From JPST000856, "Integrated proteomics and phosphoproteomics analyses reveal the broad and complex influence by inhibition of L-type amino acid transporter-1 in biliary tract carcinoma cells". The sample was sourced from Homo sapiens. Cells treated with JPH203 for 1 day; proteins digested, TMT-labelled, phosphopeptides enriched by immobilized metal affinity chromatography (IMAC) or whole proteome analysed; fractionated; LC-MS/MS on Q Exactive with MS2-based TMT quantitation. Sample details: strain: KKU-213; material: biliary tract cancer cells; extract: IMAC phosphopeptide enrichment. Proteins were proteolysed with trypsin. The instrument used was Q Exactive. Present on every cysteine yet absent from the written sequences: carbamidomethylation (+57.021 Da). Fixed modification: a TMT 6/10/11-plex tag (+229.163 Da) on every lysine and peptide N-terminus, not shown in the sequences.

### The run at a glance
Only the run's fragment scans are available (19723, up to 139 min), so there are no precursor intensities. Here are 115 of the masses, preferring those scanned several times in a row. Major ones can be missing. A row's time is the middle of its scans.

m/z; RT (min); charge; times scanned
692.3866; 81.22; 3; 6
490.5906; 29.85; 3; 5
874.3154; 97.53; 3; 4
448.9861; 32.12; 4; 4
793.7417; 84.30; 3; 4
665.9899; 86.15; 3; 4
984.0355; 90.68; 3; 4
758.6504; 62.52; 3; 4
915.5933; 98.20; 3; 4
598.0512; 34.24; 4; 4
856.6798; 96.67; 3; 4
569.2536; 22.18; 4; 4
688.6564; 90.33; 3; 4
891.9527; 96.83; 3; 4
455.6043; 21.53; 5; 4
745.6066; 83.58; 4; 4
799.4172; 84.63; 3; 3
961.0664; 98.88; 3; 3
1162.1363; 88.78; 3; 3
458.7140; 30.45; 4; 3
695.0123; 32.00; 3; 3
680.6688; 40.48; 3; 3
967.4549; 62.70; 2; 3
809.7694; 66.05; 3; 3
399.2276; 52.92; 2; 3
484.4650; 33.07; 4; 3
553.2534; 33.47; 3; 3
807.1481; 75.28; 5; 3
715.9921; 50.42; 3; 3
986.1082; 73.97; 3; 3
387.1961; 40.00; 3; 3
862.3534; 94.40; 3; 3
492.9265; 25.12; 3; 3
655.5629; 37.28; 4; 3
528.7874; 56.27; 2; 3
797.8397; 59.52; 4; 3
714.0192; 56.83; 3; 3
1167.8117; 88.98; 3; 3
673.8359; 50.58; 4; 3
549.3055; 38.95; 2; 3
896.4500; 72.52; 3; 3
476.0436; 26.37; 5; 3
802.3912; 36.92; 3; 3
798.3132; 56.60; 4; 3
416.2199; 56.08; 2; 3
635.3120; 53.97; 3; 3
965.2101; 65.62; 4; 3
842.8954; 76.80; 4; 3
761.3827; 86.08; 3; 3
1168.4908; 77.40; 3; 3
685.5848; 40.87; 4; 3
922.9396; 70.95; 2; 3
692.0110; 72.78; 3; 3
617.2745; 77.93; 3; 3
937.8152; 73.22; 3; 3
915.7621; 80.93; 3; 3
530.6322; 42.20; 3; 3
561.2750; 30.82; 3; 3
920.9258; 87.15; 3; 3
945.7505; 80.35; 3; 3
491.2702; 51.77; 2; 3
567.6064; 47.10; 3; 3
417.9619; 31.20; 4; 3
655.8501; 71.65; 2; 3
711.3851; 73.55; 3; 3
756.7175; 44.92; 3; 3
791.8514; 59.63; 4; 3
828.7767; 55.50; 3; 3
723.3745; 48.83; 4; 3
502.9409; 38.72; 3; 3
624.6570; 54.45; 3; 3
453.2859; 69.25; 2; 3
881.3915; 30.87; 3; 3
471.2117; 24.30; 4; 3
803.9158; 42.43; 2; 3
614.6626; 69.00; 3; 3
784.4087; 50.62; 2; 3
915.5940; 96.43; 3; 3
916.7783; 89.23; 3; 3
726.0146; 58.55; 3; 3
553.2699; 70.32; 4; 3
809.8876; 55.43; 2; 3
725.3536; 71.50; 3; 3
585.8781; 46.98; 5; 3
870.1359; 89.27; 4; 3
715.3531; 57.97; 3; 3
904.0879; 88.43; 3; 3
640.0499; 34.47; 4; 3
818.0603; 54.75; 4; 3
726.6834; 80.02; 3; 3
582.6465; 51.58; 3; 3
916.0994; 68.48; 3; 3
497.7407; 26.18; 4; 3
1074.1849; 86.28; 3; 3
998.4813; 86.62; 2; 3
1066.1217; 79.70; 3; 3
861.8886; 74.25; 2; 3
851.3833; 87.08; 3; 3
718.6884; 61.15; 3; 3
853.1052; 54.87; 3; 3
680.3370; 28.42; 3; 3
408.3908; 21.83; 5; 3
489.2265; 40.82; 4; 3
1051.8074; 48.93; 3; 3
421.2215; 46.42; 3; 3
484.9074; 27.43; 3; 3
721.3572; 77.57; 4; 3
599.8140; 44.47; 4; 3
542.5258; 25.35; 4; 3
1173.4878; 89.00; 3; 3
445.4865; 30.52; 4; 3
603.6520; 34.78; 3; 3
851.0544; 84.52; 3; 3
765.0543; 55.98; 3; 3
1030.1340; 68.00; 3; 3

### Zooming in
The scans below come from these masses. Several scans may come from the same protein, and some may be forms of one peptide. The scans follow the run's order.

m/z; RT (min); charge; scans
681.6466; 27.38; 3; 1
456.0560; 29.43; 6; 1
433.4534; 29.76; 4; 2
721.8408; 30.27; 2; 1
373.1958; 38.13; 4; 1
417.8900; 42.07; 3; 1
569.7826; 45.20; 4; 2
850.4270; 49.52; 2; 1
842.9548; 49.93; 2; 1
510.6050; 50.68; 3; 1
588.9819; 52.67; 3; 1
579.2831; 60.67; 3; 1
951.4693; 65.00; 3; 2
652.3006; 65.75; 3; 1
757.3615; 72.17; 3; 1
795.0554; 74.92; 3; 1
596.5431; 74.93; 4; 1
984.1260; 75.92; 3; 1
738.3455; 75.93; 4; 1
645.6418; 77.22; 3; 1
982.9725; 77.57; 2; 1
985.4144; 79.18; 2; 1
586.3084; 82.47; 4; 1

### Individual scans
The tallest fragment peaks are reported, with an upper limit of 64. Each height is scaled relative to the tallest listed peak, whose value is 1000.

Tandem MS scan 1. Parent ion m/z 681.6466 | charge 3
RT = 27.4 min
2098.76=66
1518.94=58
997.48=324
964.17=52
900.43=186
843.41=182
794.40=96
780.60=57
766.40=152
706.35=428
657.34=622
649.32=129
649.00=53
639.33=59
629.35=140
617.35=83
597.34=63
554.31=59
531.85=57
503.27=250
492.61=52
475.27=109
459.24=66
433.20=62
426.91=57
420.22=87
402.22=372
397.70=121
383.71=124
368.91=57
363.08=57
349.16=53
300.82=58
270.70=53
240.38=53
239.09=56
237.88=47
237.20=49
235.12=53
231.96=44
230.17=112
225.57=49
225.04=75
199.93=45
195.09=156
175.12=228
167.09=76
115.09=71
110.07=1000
What it could be:
1. GDTPGHAT(ph)PGHGGATSSAR (0.99)
Ion assignments: y1+ 175.12 | y4+ 420.22 | y7+ 649.32 | y8+ 706.35 | y9+ 843.41 | y10+ 900.43 | y11+ 997.48 | b2+ 402.22 | b3+ 503.27 | b5+ 657.34 | b6+ 794.40 | b6++ 397.70 | b5-H2O+ 639.33 | a3+ 475.27 | a5+ 629.35 | a6+ 766.40 | internal-GH-CO 167.09 | internal-GH 195.09 | internal-PGHG 349.16 | immonium H 110.07 | whole tag 230.17

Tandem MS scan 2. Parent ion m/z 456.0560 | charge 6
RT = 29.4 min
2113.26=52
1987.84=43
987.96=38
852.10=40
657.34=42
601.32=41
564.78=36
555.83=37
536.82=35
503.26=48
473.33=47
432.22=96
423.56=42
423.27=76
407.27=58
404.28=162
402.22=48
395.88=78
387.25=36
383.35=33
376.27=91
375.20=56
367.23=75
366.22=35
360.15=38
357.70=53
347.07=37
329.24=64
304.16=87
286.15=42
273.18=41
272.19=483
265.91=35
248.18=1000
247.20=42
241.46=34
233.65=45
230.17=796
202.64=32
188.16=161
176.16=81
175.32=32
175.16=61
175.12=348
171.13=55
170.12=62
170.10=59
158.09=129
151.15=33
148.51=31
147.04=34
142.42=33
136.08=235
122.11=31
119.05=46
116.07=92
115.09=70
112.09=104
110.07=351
What it could be: unknown

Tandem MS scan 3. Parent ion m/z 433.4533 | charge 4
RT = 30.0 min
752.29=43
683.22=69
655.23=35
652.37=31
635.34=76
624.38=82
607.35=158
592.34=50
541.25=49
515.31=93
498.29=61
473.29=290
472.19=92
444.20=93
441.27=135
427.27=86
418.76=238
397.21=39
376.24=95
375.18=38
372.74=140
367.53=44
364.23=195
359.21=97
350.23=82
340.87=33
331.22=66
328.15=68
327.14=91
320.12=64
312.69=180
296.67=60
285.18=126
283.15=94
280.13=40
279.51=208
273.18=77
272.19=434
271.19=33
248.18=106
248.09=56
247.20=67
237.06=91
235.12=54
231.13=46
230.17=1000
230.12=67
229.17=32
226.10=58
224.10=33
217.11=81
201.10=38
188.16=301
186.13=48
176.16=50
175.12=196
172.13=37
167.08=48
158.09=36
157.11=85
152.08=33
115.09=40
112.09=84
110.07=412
What it could be: unknown

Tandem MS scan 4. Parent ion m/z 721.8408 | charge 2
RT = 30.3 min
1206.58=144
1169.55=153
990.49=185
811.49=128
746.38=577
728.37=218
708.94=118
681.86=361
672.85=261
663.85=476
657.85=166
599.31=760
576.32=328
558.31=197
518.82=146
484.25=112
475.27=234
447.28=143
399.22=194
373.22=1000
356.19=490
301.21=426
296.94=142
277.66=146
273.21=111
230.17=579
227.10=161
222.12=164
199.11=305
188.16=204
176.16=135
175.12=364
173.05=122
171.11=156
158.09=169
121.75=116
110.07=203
What it could be:
1. ASSTST(ph)PEPTR (0.85)
2. ASSTS(ph)TPEPTR (0.10)
Ion assignments under the best match: y1+ 175.12 | y3+ 373.22 | y5+ 599.31 | b1+ 301.21 | b3+ 475.27 | b4+ 576.32 | y1-NH3+ 158.09 | y3-NH3+ 356.19 | y4-H2O+ 484.25 | b4-H2O+ 558.31 | b6-H3PO4+ 746.38 | a1+ 273.21 | a3+ 447.28 | prec-H3PO4++ 672.85 | internal-PT-CO 171.11 | internal-PT 199.11 | internal-PE 227.10 | whole tag 230.17

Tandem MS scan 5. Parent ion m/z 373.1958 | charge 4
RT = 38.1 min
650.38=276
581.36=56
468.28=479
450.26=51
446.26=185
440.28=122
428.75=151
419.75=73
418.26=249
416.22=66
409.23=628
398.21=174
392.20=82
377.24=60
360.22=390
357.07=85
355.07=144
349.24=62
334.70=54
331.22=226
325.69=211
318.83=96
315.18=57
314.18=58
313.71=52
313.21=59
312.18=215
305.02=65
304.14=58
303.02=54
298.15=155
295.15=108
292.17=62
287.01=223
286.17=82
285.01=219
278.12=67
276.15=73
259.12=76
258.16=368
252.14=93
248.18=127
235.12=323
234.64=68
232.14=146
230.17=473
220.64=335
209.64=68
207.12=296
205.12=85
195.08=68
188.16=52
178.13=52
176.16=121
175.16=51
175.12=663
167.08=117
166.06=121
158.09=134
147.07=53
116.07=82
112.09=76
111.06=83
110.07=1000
What it could be:
1. THLS(ph)PHVPHR (0.99)
Ion assignments: y1+ 175.12 | y2+ 312.18 | y3+ 409.23 | y3++ 205.12 | b1+ 331.22 | b2+ 468.28 | b2++ 234.64 | b3+ 581.36 | y1-NH3+ 158.09 | y2-NH3+ 295.15 | y3-NH3+ 392.20 | b2-H2O+ 450.26 | b4-H3PO4+ 650.38 | b4-H3PO4++ 325.69 | a2+ 440.28 | internal-PH-CO 207.12 | internal-PH 235.12 | immonium H 110.07 | immonium R-NH3 112.09 | whole tag 230.17

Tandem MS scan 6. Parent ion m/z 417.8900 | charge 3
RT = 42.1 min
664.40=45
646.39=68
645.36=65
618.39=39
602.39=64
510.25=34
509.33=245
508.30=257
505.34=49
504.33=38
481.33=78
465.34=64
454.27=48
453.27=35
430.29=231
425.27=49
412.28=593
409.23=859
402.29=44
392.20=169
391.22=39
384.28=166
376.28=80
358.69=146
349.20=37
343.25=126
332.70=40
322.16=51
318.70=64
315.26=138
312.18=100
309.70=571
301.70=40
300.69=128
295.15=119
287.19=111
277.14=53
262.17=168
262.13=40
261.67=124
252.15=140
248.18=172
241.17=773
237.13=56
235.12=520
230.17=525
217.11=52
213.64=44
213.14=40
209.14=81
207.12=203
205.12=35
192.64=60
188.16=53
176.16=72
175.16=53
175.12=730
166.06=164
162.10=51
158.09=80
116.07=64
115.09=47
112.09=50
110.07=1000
Against scan 5, the neutral mass is about 238.11 Da lighter. Recurring here: that scan's y1+, y2+, y3+ and y3++. Shifted by that mass: that scan's b3+ to 343.25 (b1+ here).
What it could be:
1. LS(ph)PHVPHR (0.99)
Ion assignments: y1+ 175.12 | y2+ 312.18 | y3+ 409.23 | y3++ 205.12 | y4+ 508.30 | y5+ 645.36 | b1+ 343.25 | b2+ 510.25 | y1-NH3+ 158.09 | y2-NH3+ 295.15 | y3-H2O+ 391.22 | y3-NH3+ 392.20 | b2-H3PO4+ 412.28 | b3-H3PO4+ 509.33 | b4-H3PO4+ 646.39 | a1+ 315.26 | internal-PH-CO 207.12 | internal-HV-CO 209.14 | internal-PH 235.12 | internal-HV 237.13 | immonium H 110.07 | immonium R-NH3 112.09 | whole tag 230.17

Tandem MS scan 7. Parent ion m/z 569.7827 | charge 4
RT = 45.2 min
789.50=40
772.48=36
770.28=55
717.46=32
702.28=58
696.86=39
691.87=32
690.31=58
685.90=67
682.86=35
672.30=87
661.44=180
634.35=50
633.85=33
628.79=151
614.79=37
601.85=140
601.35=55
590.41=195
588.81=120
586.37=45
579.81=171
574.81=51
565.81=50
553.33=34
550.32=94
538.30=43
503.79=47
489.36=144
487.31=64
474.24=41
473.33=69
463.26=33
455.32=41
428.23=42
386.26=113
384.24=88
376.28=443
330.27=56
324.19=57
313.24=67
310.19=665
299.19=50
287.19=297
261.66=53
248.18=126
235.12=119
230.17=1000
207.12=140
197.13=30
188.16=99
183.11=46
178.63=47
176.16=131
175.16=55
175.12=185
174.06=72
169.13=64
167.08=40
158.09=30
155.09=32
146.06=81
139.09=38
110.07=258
What it could be: no reliable match

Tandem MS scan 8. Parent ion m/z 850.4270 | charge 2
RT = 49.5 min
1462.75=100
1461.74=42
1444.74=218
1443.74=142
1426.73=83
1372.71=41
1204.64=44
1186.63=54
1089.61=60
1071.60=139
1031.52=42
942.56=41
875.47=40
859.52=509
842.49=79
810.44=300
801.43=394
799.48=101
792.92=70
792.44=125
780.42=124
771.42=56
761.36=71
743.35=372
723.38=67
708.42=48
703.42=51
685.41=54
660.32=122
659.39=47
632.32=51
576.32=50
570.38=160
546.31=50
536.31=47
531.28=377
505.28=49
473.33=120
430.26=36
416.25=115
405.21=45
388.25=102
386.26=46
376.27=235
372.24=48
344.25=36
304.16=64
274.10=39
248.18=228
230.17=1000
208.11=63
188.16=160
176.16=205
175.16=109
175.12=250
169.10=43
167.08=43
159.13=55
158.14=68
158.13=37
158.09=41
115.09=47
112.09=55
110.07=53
What it could be:
1. WDET(ph)PKTER (0.99)
Ion assignments: y1+ 175.12 | y2+ 304.16 | y3+ 405.21 | y5+ 859.52 | y5++ 430.26 | b1+ 416.25 | b2+ 531.28 | b3+ 660.32 | y1-NH3+ 158.09 | y5-NH3+ 842.49 | y6-H3PO4+ 942.56 | y7-H3PO4+ 1071.60 | y7-H3PO4++ 536.31 | y8-H3PO4+ 1186.63 | b4-H3PO4+ 743.35 | a1+ 388.25 | a3+ 632.32 | prec-H3PO4++ 801.43 | internal-PKTE 685.41 | immonium R-NH3 112.09 | whole tag 230.17

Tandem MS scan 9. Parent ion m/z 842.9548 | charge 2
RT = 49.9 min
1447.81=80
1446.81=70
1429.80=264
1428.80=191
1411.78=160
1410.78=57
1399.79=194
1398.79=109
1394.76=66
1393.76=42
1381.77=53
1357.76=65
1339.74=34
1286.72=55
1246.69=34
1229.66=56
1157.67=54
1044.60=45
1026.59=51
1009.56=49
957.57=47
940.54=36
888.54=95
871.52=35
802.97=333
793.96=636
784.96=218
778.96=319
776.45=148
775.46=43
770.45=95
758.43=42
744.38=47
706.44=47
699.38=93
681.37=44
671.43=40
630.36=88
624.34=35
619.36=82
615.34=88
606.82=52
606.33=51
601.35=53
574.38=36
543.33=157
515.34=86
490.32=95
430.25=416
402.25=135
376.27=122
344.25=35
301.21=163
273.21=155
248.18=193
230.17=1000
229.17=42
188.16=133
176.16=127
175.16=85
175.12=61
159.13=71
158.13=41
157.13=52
What it could be:
1. AEISS(ph)IRENK (0.99)
Ion assignments: y1+ 376.27 | y2+ 490.32 | y3+ 619.36 | y4+ 775.46 | y5+ 888.54 | b1+ 301.21 | b2+ 430.25 | b3+ 543.33 | b4+ 630.36 | y3-H2O+ 601.35 | y4-NH3+ 758.43 | y5-NH3+ 871.52 | y6-H3PO4+ 957.57 | y7-H3PO4+ 1044.60 | y8-H3PO4+ 1157.67 | y9-H3PO4+ 1286.72 | b5-H3PO4+ 699.38 | b9-H3PO4++ 606.33 | a1+ 273.21 | a2+ 402.25 | a3+ 515.34 | prec-H3PO4++ 793.96 | whole tag 230.17

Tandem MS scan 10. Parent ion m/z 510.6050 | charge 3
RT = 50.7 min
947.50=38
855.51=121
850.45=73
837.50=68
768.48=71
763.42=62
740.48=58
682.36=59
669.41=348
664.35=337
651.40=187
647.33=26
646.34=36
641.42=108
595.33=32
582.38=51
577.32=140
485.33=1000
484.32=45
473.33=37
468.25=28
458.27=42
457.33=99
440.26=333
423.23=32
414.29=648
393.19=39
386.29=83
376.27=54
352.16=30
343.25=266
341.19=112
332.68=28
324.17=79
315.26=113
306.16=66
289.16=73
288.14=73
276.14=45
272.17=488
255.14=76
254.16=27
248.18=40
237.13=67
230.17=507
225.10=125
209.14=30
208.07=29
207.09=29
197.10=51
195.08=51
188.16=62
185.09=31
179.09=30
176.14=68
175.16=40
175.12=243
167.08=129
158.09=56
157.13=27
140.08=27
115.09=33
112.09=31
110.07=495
What it could be:
1. LAAPSVSHVS(ph)PR (0.99)
Ion assignments: y1+ 175.12 | y2+ 272.17 | b1+ 343.25 | b2+ 414.29 | b3+ 485.33 | b4+ 582.38 | b5+ 669.41 | b6+ 768.48 | b7+ 855.51 | y1-NH3+ 158.09 | y2-H2O+ 254.16 | y2-NH3+ 255.14 | y3-H3PO4+ 341.19 | y4-H3PO4+ 440.26 | y5-H3PO4+ 577.32 | y5-H3PO4++ 289.16 | y6-H3PO4+ 664.35 | y6-H3PO4++ 332.68 | y7-H3PO4+ 763.42 | y8-H3PO4+ 850.45 | y9-H3PO4+ 947.50 | b5-H2O+ 651.40 | b7-H2O+ 837.50 | a1+ 315.26 | a2+ 386.29 | a3+ 457.33 | a5+ 641.42 | a6+ 740.48 | internal-PS-H2O 167.08 | internal-PS 185.09 | internal-SH-CO 197.10 | internal-SH-H2O 207.09 | internal-HV-CO 209.14 | internal-SH 225.10 | internal-HV 237.13 | internal-VSH-H2O 306.16 | internal-VSH 324.17 | internal-VSHV 423.23 | immonium H 110.07 | immonium R-NH3 112.09 | whole tag 230.17

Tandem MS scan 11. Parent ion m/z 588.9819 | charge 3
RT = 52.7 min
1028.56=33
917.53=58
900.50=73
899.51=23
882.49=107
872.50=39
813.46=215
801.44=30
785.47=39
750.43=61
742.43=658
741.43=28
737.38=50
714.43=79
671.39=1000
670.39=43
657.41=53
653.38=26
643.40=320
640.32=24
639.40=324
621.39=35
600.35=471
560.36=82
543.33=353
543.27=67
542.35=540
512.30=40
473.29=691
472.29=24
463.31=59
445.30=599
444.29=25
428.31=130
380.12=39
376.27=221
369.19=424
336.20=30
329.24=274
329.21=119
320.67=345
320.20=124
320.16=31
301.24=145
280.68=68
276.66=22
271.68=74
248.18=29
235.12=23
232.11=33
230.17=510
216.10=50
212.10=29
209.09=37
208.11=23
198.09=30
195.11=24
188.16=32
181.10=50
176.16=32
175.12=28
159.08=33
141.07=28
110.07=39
What it could be:
1. VVN(deam)GAAASQPPS(ph)K (0.85)
2. something unlisted (0.15)
Ion assignments: y1+ 376.27 | y2+ 543.27 | y3+ 640.32 | y3++ 320.67 | y4+ 737.38 | y4++ 369.19 | b1+ 329.24 | b2+ 428.31 | b3+ 543.33 | b4+ 600.35 | b5+ 671.39 | b6+ 742.43 | b7+ 813.46 | b8+ 900.50 | b9+ 1028.56 | y2-H3PO4+ 445.30 | y3-H3PO4+ 542.35 | y3-H3PO4++ 271.68 | y4-H3PO4+ 639.40 | y4-H3PO4++ 320.20 | b5-H2O+ 653.38 | b8-H2O+ 882.49 | a1+ 301.24 | a5+ 643.40 | a6+ 714.43 | a7+ 785.47 | a8+ 872.50 | internal-AS-H2O 141.07 | internal-AS 159.08 | internal-PP 195.11 | internal-SQ-H2O 198.09 | internal-SQ 216.10 | whole tag 230.17

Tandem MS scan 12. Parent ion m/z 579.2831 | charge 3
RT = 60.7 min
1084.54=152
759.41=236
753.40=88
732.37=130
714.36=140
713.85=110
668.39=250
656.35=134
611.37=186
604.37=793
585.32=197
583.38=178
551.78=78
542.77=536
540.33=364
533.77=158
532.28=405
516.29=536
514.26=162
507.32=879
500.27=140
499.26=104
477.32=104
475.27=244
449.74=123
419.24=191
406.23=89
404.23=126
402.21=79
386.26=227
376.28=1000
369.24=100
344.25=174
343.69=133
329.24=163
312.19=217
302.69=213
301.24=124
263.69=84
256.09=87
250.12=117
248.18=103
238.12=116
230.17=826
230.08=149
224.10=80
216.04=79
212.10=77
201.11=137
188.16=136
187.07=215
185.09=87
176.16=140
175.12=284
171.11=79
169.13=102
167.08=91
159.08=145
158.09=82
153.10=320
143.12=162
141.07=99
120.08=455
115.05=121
What it could be:
1. VGPGAGESPGT(ph)PPFR at M+1 (0.50)
2. VGPGAGES(ph)PGTPPFR at M+1 (0.45)
Ion assignments under the best match: y1+ 175.12 | y3+ 419.24 | y4+ 516.29 | b1+ 329.24 | b2+ 386.26 | b4+ 540.33 | b5+ 611.37 | b6+ 668.39 | y1-NH3+ 158.09 | y3-NH3+ 402.21 | y4-NH3+ 499.26 | y6-H3PO4+ 656.35 | y7-H3PO4+ 753.40 | a1+ 301.24 | a5+ 583.38 | internal-GPG 212.10 | immonium F 120.08 | whole tag 230.17 | y4-NH3+ isotope 500.27

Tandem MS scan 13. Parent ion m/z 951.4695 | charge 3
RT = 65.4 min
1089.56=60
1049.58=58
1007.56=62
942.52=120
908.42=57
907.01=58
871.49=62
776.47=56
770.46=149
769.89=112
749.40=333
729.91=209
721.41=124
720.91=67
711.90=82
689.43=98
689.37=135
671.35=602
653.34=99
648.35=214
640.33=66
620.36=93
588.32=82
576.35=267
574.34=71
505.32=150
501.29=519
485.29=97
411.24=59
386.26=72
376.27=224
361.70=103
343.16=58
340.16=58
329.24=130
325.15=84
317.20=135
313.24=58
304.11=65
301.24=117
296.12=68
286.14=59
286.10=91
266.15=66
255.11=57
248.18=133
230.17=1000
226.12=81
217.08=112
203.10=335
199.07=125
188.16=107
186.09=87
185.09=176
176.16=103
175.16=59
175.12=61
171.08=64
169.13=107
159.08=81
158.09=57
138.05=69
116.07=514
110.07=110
What it could be:
1. VGDSTPVSEKPVSAAVDANAS(ph)ESP (0.75)
2. VGDSTPVSEKPVSAAVDANASES(ph)P (0.20)
Ion assignments under the best match: y1+ 116.07 | y2+ 203.10 | b1+ 329.24 | b2+ 386.26 | b3+ 501.29 | b4+ 588.32 | b5+ 689.37 | b10++ 729.91 | b13++ 871.49 | b14++ 907.01 | b15++ 942.52 | b17++ 1049.58 | y2-H2O+ 185.09 | b5-H2O+ 671.35 | b10-H2O++ 720.91 | a1+ 301.24 | internal-DST-H2O 286.10 | internal-STP 286.14 | internal-DST 304.11 | internal-SEK 574.34 | internal-PVSEK 770.46 | whole tag 230.17

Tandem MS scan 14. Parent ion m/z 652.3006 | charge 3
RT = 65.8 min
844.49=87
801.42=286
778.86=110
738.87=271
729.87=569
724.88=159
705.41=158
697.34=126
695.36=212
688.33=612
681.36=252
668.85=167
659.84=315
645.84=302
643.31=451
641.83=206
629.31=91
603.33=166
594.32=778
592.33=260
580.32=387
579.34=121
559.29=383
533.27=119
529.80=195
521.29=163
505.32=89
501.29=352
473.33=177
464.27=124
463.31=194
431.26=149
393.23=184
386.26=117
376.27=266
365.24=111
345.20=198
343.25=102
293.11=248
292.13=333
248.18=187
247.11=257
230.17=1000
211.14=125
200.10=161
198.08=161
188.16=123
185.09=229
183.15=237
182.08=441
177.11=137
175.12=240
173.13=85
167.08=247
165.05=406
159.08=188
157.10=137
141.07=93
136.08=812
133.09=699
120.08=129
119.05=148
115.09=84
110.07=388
What it could be:
1. YAGALRAS(ph)GEMASAQY (0.99)
Ion assignments: y1+ 182.08 | b1+ 393.23 | b2+ 464.27 | b3+ 521.29 | b4+ 592.33 | b5+ 705.41 | b6++ 431.26 | b10++ 643.31 | y2-H2O+ 292.13 | y2-NH3+ 293.11 | b6-NH3+ 844.49 | b8-H3PO4++ 501.29 | b9-H3PO4++ 529.80 | b10-H3PO4++ 594.32 | b11-H3PO4++ 659.84 | b12-H3PO4++ 695.36 | b13-H3PO4++ 738.87 | b13-H2O++ 778.86 | a1+ 365.24 | internal-AGA 200.10 | immonium Y 136.08 | whole tag 230.17

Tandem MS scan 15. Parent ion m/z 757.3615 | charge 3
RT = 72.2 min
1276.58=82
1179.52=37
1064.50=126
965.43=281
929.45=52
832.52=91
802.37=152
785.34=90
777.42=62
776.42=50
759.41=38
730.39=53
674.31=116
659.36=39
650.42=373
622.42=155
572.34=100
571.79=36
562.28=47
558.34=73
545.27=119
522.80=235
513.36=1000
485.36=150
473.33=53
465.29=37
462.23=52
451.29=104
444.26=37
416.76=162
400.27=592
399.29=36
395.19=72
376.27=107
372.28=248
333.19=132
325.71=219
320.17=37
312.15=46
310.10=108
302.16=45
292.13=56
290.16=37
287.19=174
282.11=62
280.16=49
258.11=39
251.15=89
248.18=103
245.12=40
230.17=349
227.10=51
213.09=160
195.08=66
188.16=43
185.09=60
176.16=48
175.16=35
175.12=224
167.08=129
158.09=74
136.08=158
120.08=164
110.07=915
What it could be:
1. GILHLS(ph)PDVYQEM(ox)EASR (0.99)
Ion assignments: y1+ 175.12 | y3+ 333.19 | y4+ 462.23 | b1+ 287.19 | b2+ 400.27 | b3+ 513.36 | b4+ 650.42 | b4++ 325.71 | b8++ 571.79 | y1-NH3+ 158.09 | y2-NH3+ 245.12 | y5-CH4SO+ 545.27 | y6-CH4SO+ 674.31 | y7-CH4SO+ 802.37 | y8-CH4SO+ 965.43 | y9-CH4SO+ 1064.50 | y10-CH4SO+ 1179.52 | y11-CH4SO+ 1276.58 | b6-H3PO4+ 832.52 | b6-H3PO4++ 416.76 | b7-H3PO4++ 465.29 | b8-H3PO4++ 522.80 | b9-H3PO4++ 572.34 | a2+ 372.28 | a3+ 485.36 | a4+ 622.42 | internal-PD-CO 185.09 | internal-PD 213.09 | internal-LH 251.15 | internal-QE 258.11 | internal-YQ 292.13 | internal-PDV 312.15 | immonium H 110.07 | immonium Y 136.08 | whole tag 230.17

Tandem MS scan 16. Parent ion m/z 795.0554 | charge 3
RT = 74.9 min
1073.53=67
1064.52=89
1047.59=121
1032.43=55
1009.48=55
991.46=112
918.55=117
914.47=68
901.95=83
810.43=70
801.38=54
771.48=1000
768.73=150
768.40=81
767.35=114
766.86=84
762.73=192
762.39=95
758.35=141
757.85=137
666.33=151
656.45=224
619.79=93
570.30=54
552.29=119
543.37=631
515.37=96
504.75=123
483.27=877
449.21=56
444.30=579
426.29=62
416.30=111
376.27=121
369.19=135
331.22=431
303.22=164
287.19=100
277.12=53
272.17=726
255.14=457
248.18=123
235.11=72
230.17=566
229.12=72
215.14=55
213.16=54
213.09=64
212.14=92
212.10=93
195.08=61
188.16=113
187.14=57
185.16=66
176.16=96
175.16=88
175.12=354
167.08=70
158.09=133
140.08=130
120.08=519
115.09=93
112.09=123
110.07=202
What it could be:
1. TLVLDFETEGERNS(ph)PNPR (0.99)
Ion assignments: y1+ 175.12 | y2+ 272.17 | y4+ 483.27 | b1+ 331.22 | b2+ 444.30 | b3+ 543.37 | b4+ 656.45 | b5+ 771.48 | b6+ 918.55 | b7+ 1047.59 | b12++ 810.43 | y1-NH3+ 158.09 | y2-NH3+ 255.14 | y3-NH3+ 369.19 | y5-H3PO4+ 552.29 | y6-H3PO4+ 666.33 | y9-H3PO4++ 504.75 | y11-H3PO4++ 619.79 | y13-H3PO4++ 757.85 | b2-H2O+ 426.29 | b14-H3PO4++ 901.95 | a1+ 303.22 | a2+ 416.30 | a3+ 515.37 | prec-H3PO4+++ 762.39 | internal-LV-CO 185.16 | internal-PN 212.10 | internal-LV 213.16 | internal-LD 229.12 | internal-FE 277.12 | immonium R-NH3 112.09 | immonium F 120.08 | whole tag 230.17 | y13-H3PO4++ isotope 758.35 | prec-H3PO4+++ isotope 762.73

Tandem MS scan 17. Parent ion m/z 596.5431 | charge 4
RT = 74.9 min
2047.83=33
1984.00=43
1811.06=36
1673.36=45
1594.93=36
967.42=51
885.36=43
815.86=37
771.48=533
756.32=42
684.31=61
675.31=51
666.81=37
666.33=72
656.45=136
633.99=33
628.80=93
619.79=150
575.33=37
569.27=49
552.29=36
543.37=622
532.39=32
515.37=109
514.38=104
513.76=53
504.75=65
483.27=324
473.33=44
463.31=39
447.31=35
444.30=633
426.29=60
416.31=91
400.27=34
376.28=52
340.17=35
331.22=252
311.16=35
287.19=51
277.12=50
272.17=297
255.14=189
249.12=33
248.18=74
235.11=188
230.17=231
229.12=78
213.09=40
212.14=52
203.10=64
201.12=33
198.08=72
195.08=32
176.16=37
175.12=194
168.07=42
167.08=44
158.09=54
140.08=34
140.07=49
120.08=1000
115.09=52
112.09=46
The same neutral mass as scan 16, in a different charge state and at about the same time. Shared peaks include scan 16's b1+, b2+, b3+, b4+, b5+, y1+, y2+ and y4+.
What it could be:
1. TLVLDFETEGERNS(ph)PNPR (0.99)
Ion assignments: y1+ 175.12 | y2+ 272.17 | y4+ 483.27 | b1+ 331.22 | b2+ 444.30 | b3+ 543.37 | b4+ 656.45 | b5+ 771.48 | y1-NH3+ 158.09 | y2-NH3+ 255.14 | y5-H3PO4+ 552.29 | y6-H3PO4+ 666.33 | y9-H3PO4++ 504.75 | y10-H3PO4++ 569.27 | y11-H3PO4++ 619.79 | y12-H3PO4++ 684.31 | b2-H2O+ 426.29 | a2+ 416.31 | a3+ 515.37 | internal-LD-CO 201.12 | internal-LD 229.12 | internal-FE-CO 249.12 | internal-FE 277.12 | immonium R-NH3 112.09 | immonium F 120.08 | whole tag 230.17

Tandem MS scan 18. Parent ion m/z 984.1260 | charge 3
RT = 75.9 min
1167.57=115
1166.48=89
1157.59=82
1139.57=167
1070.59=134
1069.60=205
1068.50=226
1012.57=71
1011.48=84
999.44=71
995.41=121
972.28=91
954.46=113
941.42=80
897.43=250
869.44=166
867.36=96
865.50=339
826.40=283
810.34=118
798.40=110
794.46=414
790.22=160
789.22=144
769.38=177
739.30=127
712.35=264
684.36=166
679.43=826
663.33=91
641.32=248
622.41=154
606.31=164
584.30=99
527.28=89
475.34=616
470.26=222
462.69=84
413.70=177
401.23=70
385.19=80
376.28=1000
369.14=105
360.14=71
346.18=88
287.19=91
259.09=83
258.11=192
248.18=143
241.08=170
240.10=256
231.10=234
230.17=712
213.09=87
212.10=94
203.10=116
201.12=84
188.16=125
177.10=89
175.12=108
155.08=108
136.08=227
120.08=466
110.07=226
What it could be:
1. GGGS(ph)GGGAGGAGGGVTEEQEGFADGFVK (0.99)
Ion assignments: y1+ 376.28 | y2+ 475.34 | y3+ 622.41 | y4+ 679.43 | y5+ 794.46 | y6+ 865.50 | y7+ 1012.57 | y8+ 1069.60 | b1+ 287.19 | b3+ 401.23 | b7+ 739.30 | b8+ 810.34 | b9+ 867.36 | b11+ 995.41 | b14+ 1166.48 | b4-H3PO4+ 470.26 | b5-H3PO4+ 527.28 | b6-H3PO4+ 584.30 | b7-H3PO4+ 641.32 | b8-H3PO4+ 712.35 | b9-H3PO4+ 769.38 | b10-H3PO4+ 826.40 | b11-H3PO4+ 897.43 | b12-H3PO4+ 954.46 | b13-H3PO4+ 1011.48 | b14-H3PO4+ 1068.50 | b15-H3PO4+ 1167.57 | internal-VT 201.12 | internal-TE-CO 203.10 | internal-TE-H2O 213.09 | internal-TE 231.10 | internal-EQ-H2O 240.10 | internal-EE-H2O 241.08 | internal-EQ 258.11 | internal-EE 259.09 | internal-TEE 360.14 | immonium F 120.08 | whole tag 230.17

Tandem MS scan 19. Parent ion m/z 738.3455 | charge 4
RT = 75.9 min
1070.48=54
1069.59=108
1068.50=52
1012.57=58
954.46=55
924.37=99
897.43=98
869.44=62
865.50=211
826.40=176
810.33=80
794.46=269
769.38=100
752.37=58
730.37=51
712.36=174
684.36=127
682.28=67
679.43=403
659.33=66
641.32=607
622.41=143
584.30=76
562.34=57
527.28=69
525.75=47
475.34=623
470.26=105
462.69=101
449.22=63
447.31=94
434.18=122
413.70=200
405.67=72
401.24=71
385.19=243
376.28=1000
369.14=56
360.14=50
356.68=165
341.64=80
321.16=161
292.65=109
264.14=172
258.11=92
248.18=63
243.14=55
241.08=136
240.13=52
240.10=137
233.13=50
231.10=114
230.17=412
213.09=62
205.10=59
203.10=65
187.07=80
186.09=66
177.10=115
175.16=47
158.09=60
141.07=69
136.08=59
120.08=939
Same neutral mass as scan 18, at another charge and at about the same time. Shared peaks include scan 18's y1+, y2+, y3+, y4+, y5+, y6+, y7+ and y8+.
What it could be:
1. GGGS(ph)GGGAGGAGGGVTEEQEGFADGFVK (0.99)
Ion assignments: y1+ 376.28 | y2+ 475.34 | y3+ 622.41 | y4+ 679.43 | y5+ 794.46 | y6+ 865.50 | y7+ 1012.57 | y8+ 1069.59 | b3+ 401.24 | b6+ 682.28 | b8+ 810.33 | b10+ 924.37 | b4-H3PO4+ 470.26 | b5-H3PO4+ 527.28 | b6-H3PO4+ 584.30 | b7-H3PO4+ 641.32 | b8-H3PO4+ 712.36 | b9-H3PO4+ 769.38 | b10-H3PO4+ 826.40 | b11-H3PO4+ 897.43 | b12-H3PO4+ 954.46 | b14-H3PO4+ 1068.50 | internal-GF-CO 177.10 | internal-GGA 186.09 | internal-EG 187.07 | internal-TE-CO 203.10 | internal-GF 205.10 | internal-TE-H2O 213.09 | internal-TE 231.10 | internal-EQ-H2O 240.10 | internal-EQ 258.11 | internal-TEE 360.14 | immonium F 120.08 | whole tag 230.17

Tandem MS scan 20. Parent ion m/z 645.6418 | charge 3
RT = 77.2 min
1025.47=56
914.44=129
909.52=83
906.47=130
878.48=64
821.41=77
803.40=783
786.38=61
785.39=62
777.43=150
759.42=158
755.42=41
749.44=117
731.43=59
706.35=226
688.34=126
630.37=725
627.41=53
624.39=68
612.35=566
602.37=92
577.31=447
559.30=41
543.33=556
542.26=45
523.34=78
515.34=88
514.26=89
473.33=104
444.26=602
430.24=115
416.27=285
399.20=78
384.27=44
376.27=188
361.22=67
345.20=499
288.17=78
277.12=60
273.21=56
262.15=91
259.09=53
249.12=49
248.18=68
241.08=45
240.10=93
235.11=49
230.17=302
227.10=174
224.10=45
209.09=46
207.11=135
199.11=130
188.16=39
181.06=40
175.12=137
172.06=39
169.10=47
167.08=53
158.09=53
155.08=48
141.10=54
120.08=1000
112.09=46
What it could be:
1. DVVSFEQPEFS(ph)VSR (0.98)
Ion assignments: y1+ 175.12 | y2+ 262.15 | y3+ 361.22 | b1+ 345.20 | b2+ 444.26 | b3+ 543.33 | b4+ 630.37 | b5+ 777.43 | b6+ 906.47 | y1-NH3+ 158.09 | y4-H3PO4+ 430.24 | y5-H3PO4+ 577.31 | y6-H3PO4+ 706.35 | y7-H3PO4+ 803.40 | b4-H2O+ 612.35 | b5-H2O+ 759.42 | a2+ 416.27 | a3+ 515.34 | a4+ 602.37 | a5+ 749.44 | a6+ 878.48 | internal-PE-CO 199.11 | internal-SF-CO 207.11 | internal-PE-H2O 209.09 | internal-PE 227.10 | internal-SF 235.11 | internal-FE-CO 249.12 | internal-FE 277.12 | immonium R-NH3 112.09 | immonium F 120.08 | whole tag 230.17

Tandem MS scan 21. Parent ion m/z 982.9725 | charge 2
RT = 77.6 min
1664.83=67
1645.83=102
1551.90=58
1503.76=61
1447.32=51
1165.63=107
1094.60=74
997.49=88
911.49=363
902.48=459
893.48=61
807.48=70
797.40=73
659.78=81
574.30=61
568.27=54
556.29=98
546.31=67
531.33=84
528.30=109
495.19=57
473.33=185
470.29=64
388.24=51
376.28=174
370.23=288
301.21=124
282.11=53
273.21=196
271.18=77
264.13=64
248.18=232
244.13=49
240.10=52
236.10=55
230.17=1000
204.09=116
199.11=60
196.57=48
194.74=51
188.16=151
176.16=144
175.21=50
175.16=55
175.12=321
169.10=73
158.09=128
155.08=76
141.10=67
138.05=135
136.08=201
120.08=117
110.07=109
What it could be:
1. ASGEM(ox)AS(ph)AQYITAALR (0.80)
2. AS(ph)GEM(ox)ASAQYITAALR (0.10)
3. something unlisted (0.10)
Ion assignments under the best match: y1+ 175.12 | y5+ 531.33 | y7+ 807.48 | b1+ 301.21 | b2+ 388.24 | b4+ 574.30 | y1-NH3+ 158.09 | y2-NH3+ 271.18 | b2-H2O+ 370.23 | b4-H2O+ 556.29 | a1+ 273.21 | a4+ 546.31 | internal-TAA 244.13 | immonium Y 136.08 | whole tag 230.17

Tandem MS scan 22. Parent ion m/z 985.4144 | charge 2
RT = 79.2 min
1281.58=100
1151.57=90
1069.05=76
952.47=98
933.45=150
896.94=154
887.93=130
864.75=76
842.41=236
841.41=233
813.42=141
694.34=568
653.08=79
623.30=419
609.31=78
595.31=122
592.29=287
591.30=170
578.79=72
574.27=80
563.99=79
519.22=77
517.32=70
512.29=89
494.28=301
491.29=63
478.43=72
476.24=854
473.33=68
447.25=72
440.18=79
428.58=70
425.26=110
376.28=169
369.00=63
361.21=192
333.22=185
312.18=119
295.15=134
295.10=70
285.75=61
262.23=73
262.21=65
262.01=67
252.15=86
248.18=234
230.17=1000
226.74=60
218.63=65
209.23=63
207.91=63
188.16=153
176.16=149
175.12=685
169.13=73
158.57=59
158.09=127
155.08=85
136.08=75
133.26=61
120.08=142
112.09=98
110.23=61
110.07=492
What it could be:
1. MDFAFPGS(ph)T(ph)NSLHR at M+1 (0.75)
2. MDFAFPGS(ph)TNS(ph)LHR at M+1 (0.10)
3. MDFAFPGST(ph)NS(ph)LHR at M+1 (0.05)
4. MDFAFPGS(ph)T(ph)N(deam)SLHR (0.05)
Ion assignments under the best match: y1+ 175.12 | y2+ 312.18 | y3+ 425.26 | y4+ 512.29 | b1+ 361.21 | b2+ 476.24 | b3+ 623.30 | b4+ 694.34 | b5+ 841.41 | y1-NH3+ 158.09 | y2-NH3+ 295.15 | y4-H2O+ 494.28 | y5-NH3+ 609.31 | a1+ 333.22 | a3+ 595.31 | a5+ 813.42 | internal-PG 155.08 | immonium H 110.07 | immonium R-NH3 112.09 | immonium F 120.08 | whole tag 230.17 | b5+ isotope 842.41

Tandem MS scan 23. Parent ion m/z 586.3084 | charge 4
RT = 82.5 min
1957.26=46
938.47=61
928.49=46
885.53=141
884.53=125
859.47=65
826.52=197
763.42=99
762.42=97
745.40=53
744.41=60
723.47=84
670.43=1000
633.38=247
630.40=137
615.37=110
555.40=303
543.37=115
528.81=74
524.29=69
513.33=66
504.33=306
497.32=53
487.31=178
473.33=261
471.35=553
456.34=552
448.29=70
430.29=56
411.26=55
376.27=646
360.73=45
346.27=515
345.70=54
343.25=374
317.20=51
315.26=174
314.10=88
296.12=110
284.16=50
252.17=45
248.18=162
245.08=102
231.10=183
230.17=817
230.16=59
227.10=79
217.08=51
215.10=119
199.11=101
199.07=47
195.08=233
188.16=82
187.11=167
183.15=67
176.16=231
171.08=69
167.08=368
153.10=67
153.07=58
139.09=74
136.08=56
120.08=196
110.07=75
What it could be:
1. LLVDVDESTLS(ph)PEEQK at M+2 (0.70)
2. LLVDVDES(ph)TLSPEEQK at M+2 (0.20)
3. LLVDVDEST(ph)LSPEEQK at M+2 (0.10)
Ion assignments under the best match: y1+ 376.27 | y2+ 504.33 | y3+ 633.38 | y4+ 762.42 | y5+ 859.47 | b1+ 343.25 | b2+ 456.34 | b3+ 555.40 | b4+ 670.43 | b6+ 884.53 | y2-NH3+ 487.31 | y3-H2O+ 615.37 | y4-H2O+ 744.41 | y6-H3PO4+ 928.49 | a1+ 315.26 | whole tag 230.17 | y4+ isotope 763.42 | b6+ isotope 885.53

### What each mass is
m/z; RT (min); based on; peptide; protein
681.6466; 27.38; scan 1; GDTPGHAT(ph)PGHGGATSSAR; SF3B1
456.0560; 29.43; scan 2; not assigned; -
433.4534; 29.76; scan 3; not assigned; -
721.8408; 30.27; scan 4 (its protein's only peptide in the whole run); ASSTST(ph)PEPTR (site uncertain); ENAH (rests on one peptide)
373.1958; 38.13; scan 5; THLS(ph)PHVPHR; ITGB4
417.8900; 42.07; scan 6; LS(ph)PHVPHR; ITGB4
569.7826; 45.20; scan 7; not assigned; -
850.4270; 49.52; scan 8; WDET(ph)PKTER; SF3B1
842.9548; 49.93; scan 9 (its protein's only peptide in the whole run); AEISS(ph)IRENK; RAI14 (rests on one peptide)
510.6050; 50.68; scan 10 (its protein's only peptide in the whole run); LAAPSVSHVS(ph)PR; ATRIP (rests on one peptide)
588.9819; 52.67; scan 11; VVN(deam)GAAASQPPS(ph)K; SF3B1
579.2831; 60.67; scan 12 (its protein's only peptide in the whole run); VGPGAGESPGT(ph)PPFR at M+1 (site uncertain); GEMIN5 (rests on one peptide)
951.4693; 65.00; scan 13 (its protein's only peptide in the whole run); VGDSTPVSEKPVSAAVDANAS(ph)ESP (site uncertain); GORASP2 (rests on one peptide)
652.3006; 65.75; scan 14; YAGALRAS(ph)GEMASAQY; USP14
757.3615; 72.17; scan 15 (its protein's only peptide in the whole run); GILHLS(ph)PDVYQEM(ox)EASR; STAU2 (rests on one peptide)
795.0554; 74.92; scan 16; TLVLDFETEGERNS(ph)PNPR; ZNF318
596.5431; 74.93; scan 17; TLVLDFETEGERNS(ph)PNPR; ZNF318
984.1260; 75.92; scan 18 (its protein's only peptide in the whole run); GGGS(ph)GGGAGGAGGGVTEEQEGFADGFVK; JUNB (rests on one peptide)
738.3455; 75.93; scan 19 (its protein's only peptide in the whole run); GGGS(ph)GGGAGGAGGGVTEEQEGFADGFVK; JUNB (rests on one peptide)
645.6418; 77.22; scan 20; DVVSFEQPEFS(ph)VSR; ITGB4
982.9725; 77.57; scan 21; ASGEM(ox)AS(ph)AQYITAALR (site uncertain); USP14
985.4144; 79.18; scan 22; MDFAFPGS(ph)T(ph)NSLHR at M+1 (modification uncertain); ITGB4
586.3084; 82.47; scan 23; LLVDVDESTLS(ph)PEEQK at M+2 (site uncertain); SF3B1

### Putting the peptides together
- Scans 1, 8, 11 and 23: 4 peptides of Splicing factor 3B subunit 1 (SF3B1, O75533). These scans cover residues 183-195, 271-289, 293-301 and 478-493 of its 1304 residues.
- Scans 5, 6, 20 and 22: 4 peptides of Integrin beta-4 (ITGB4, P16144). These scans cover residues 990-1003, 1447-1460 and 1471-1480 of its 1822 residues.
- Scans 14 and 21: 2 peptides of Ubiquitin carboxyl-terminal hydrolase 14 (USP14, P54578). These scans cover residues 136-157 of its 494 residues.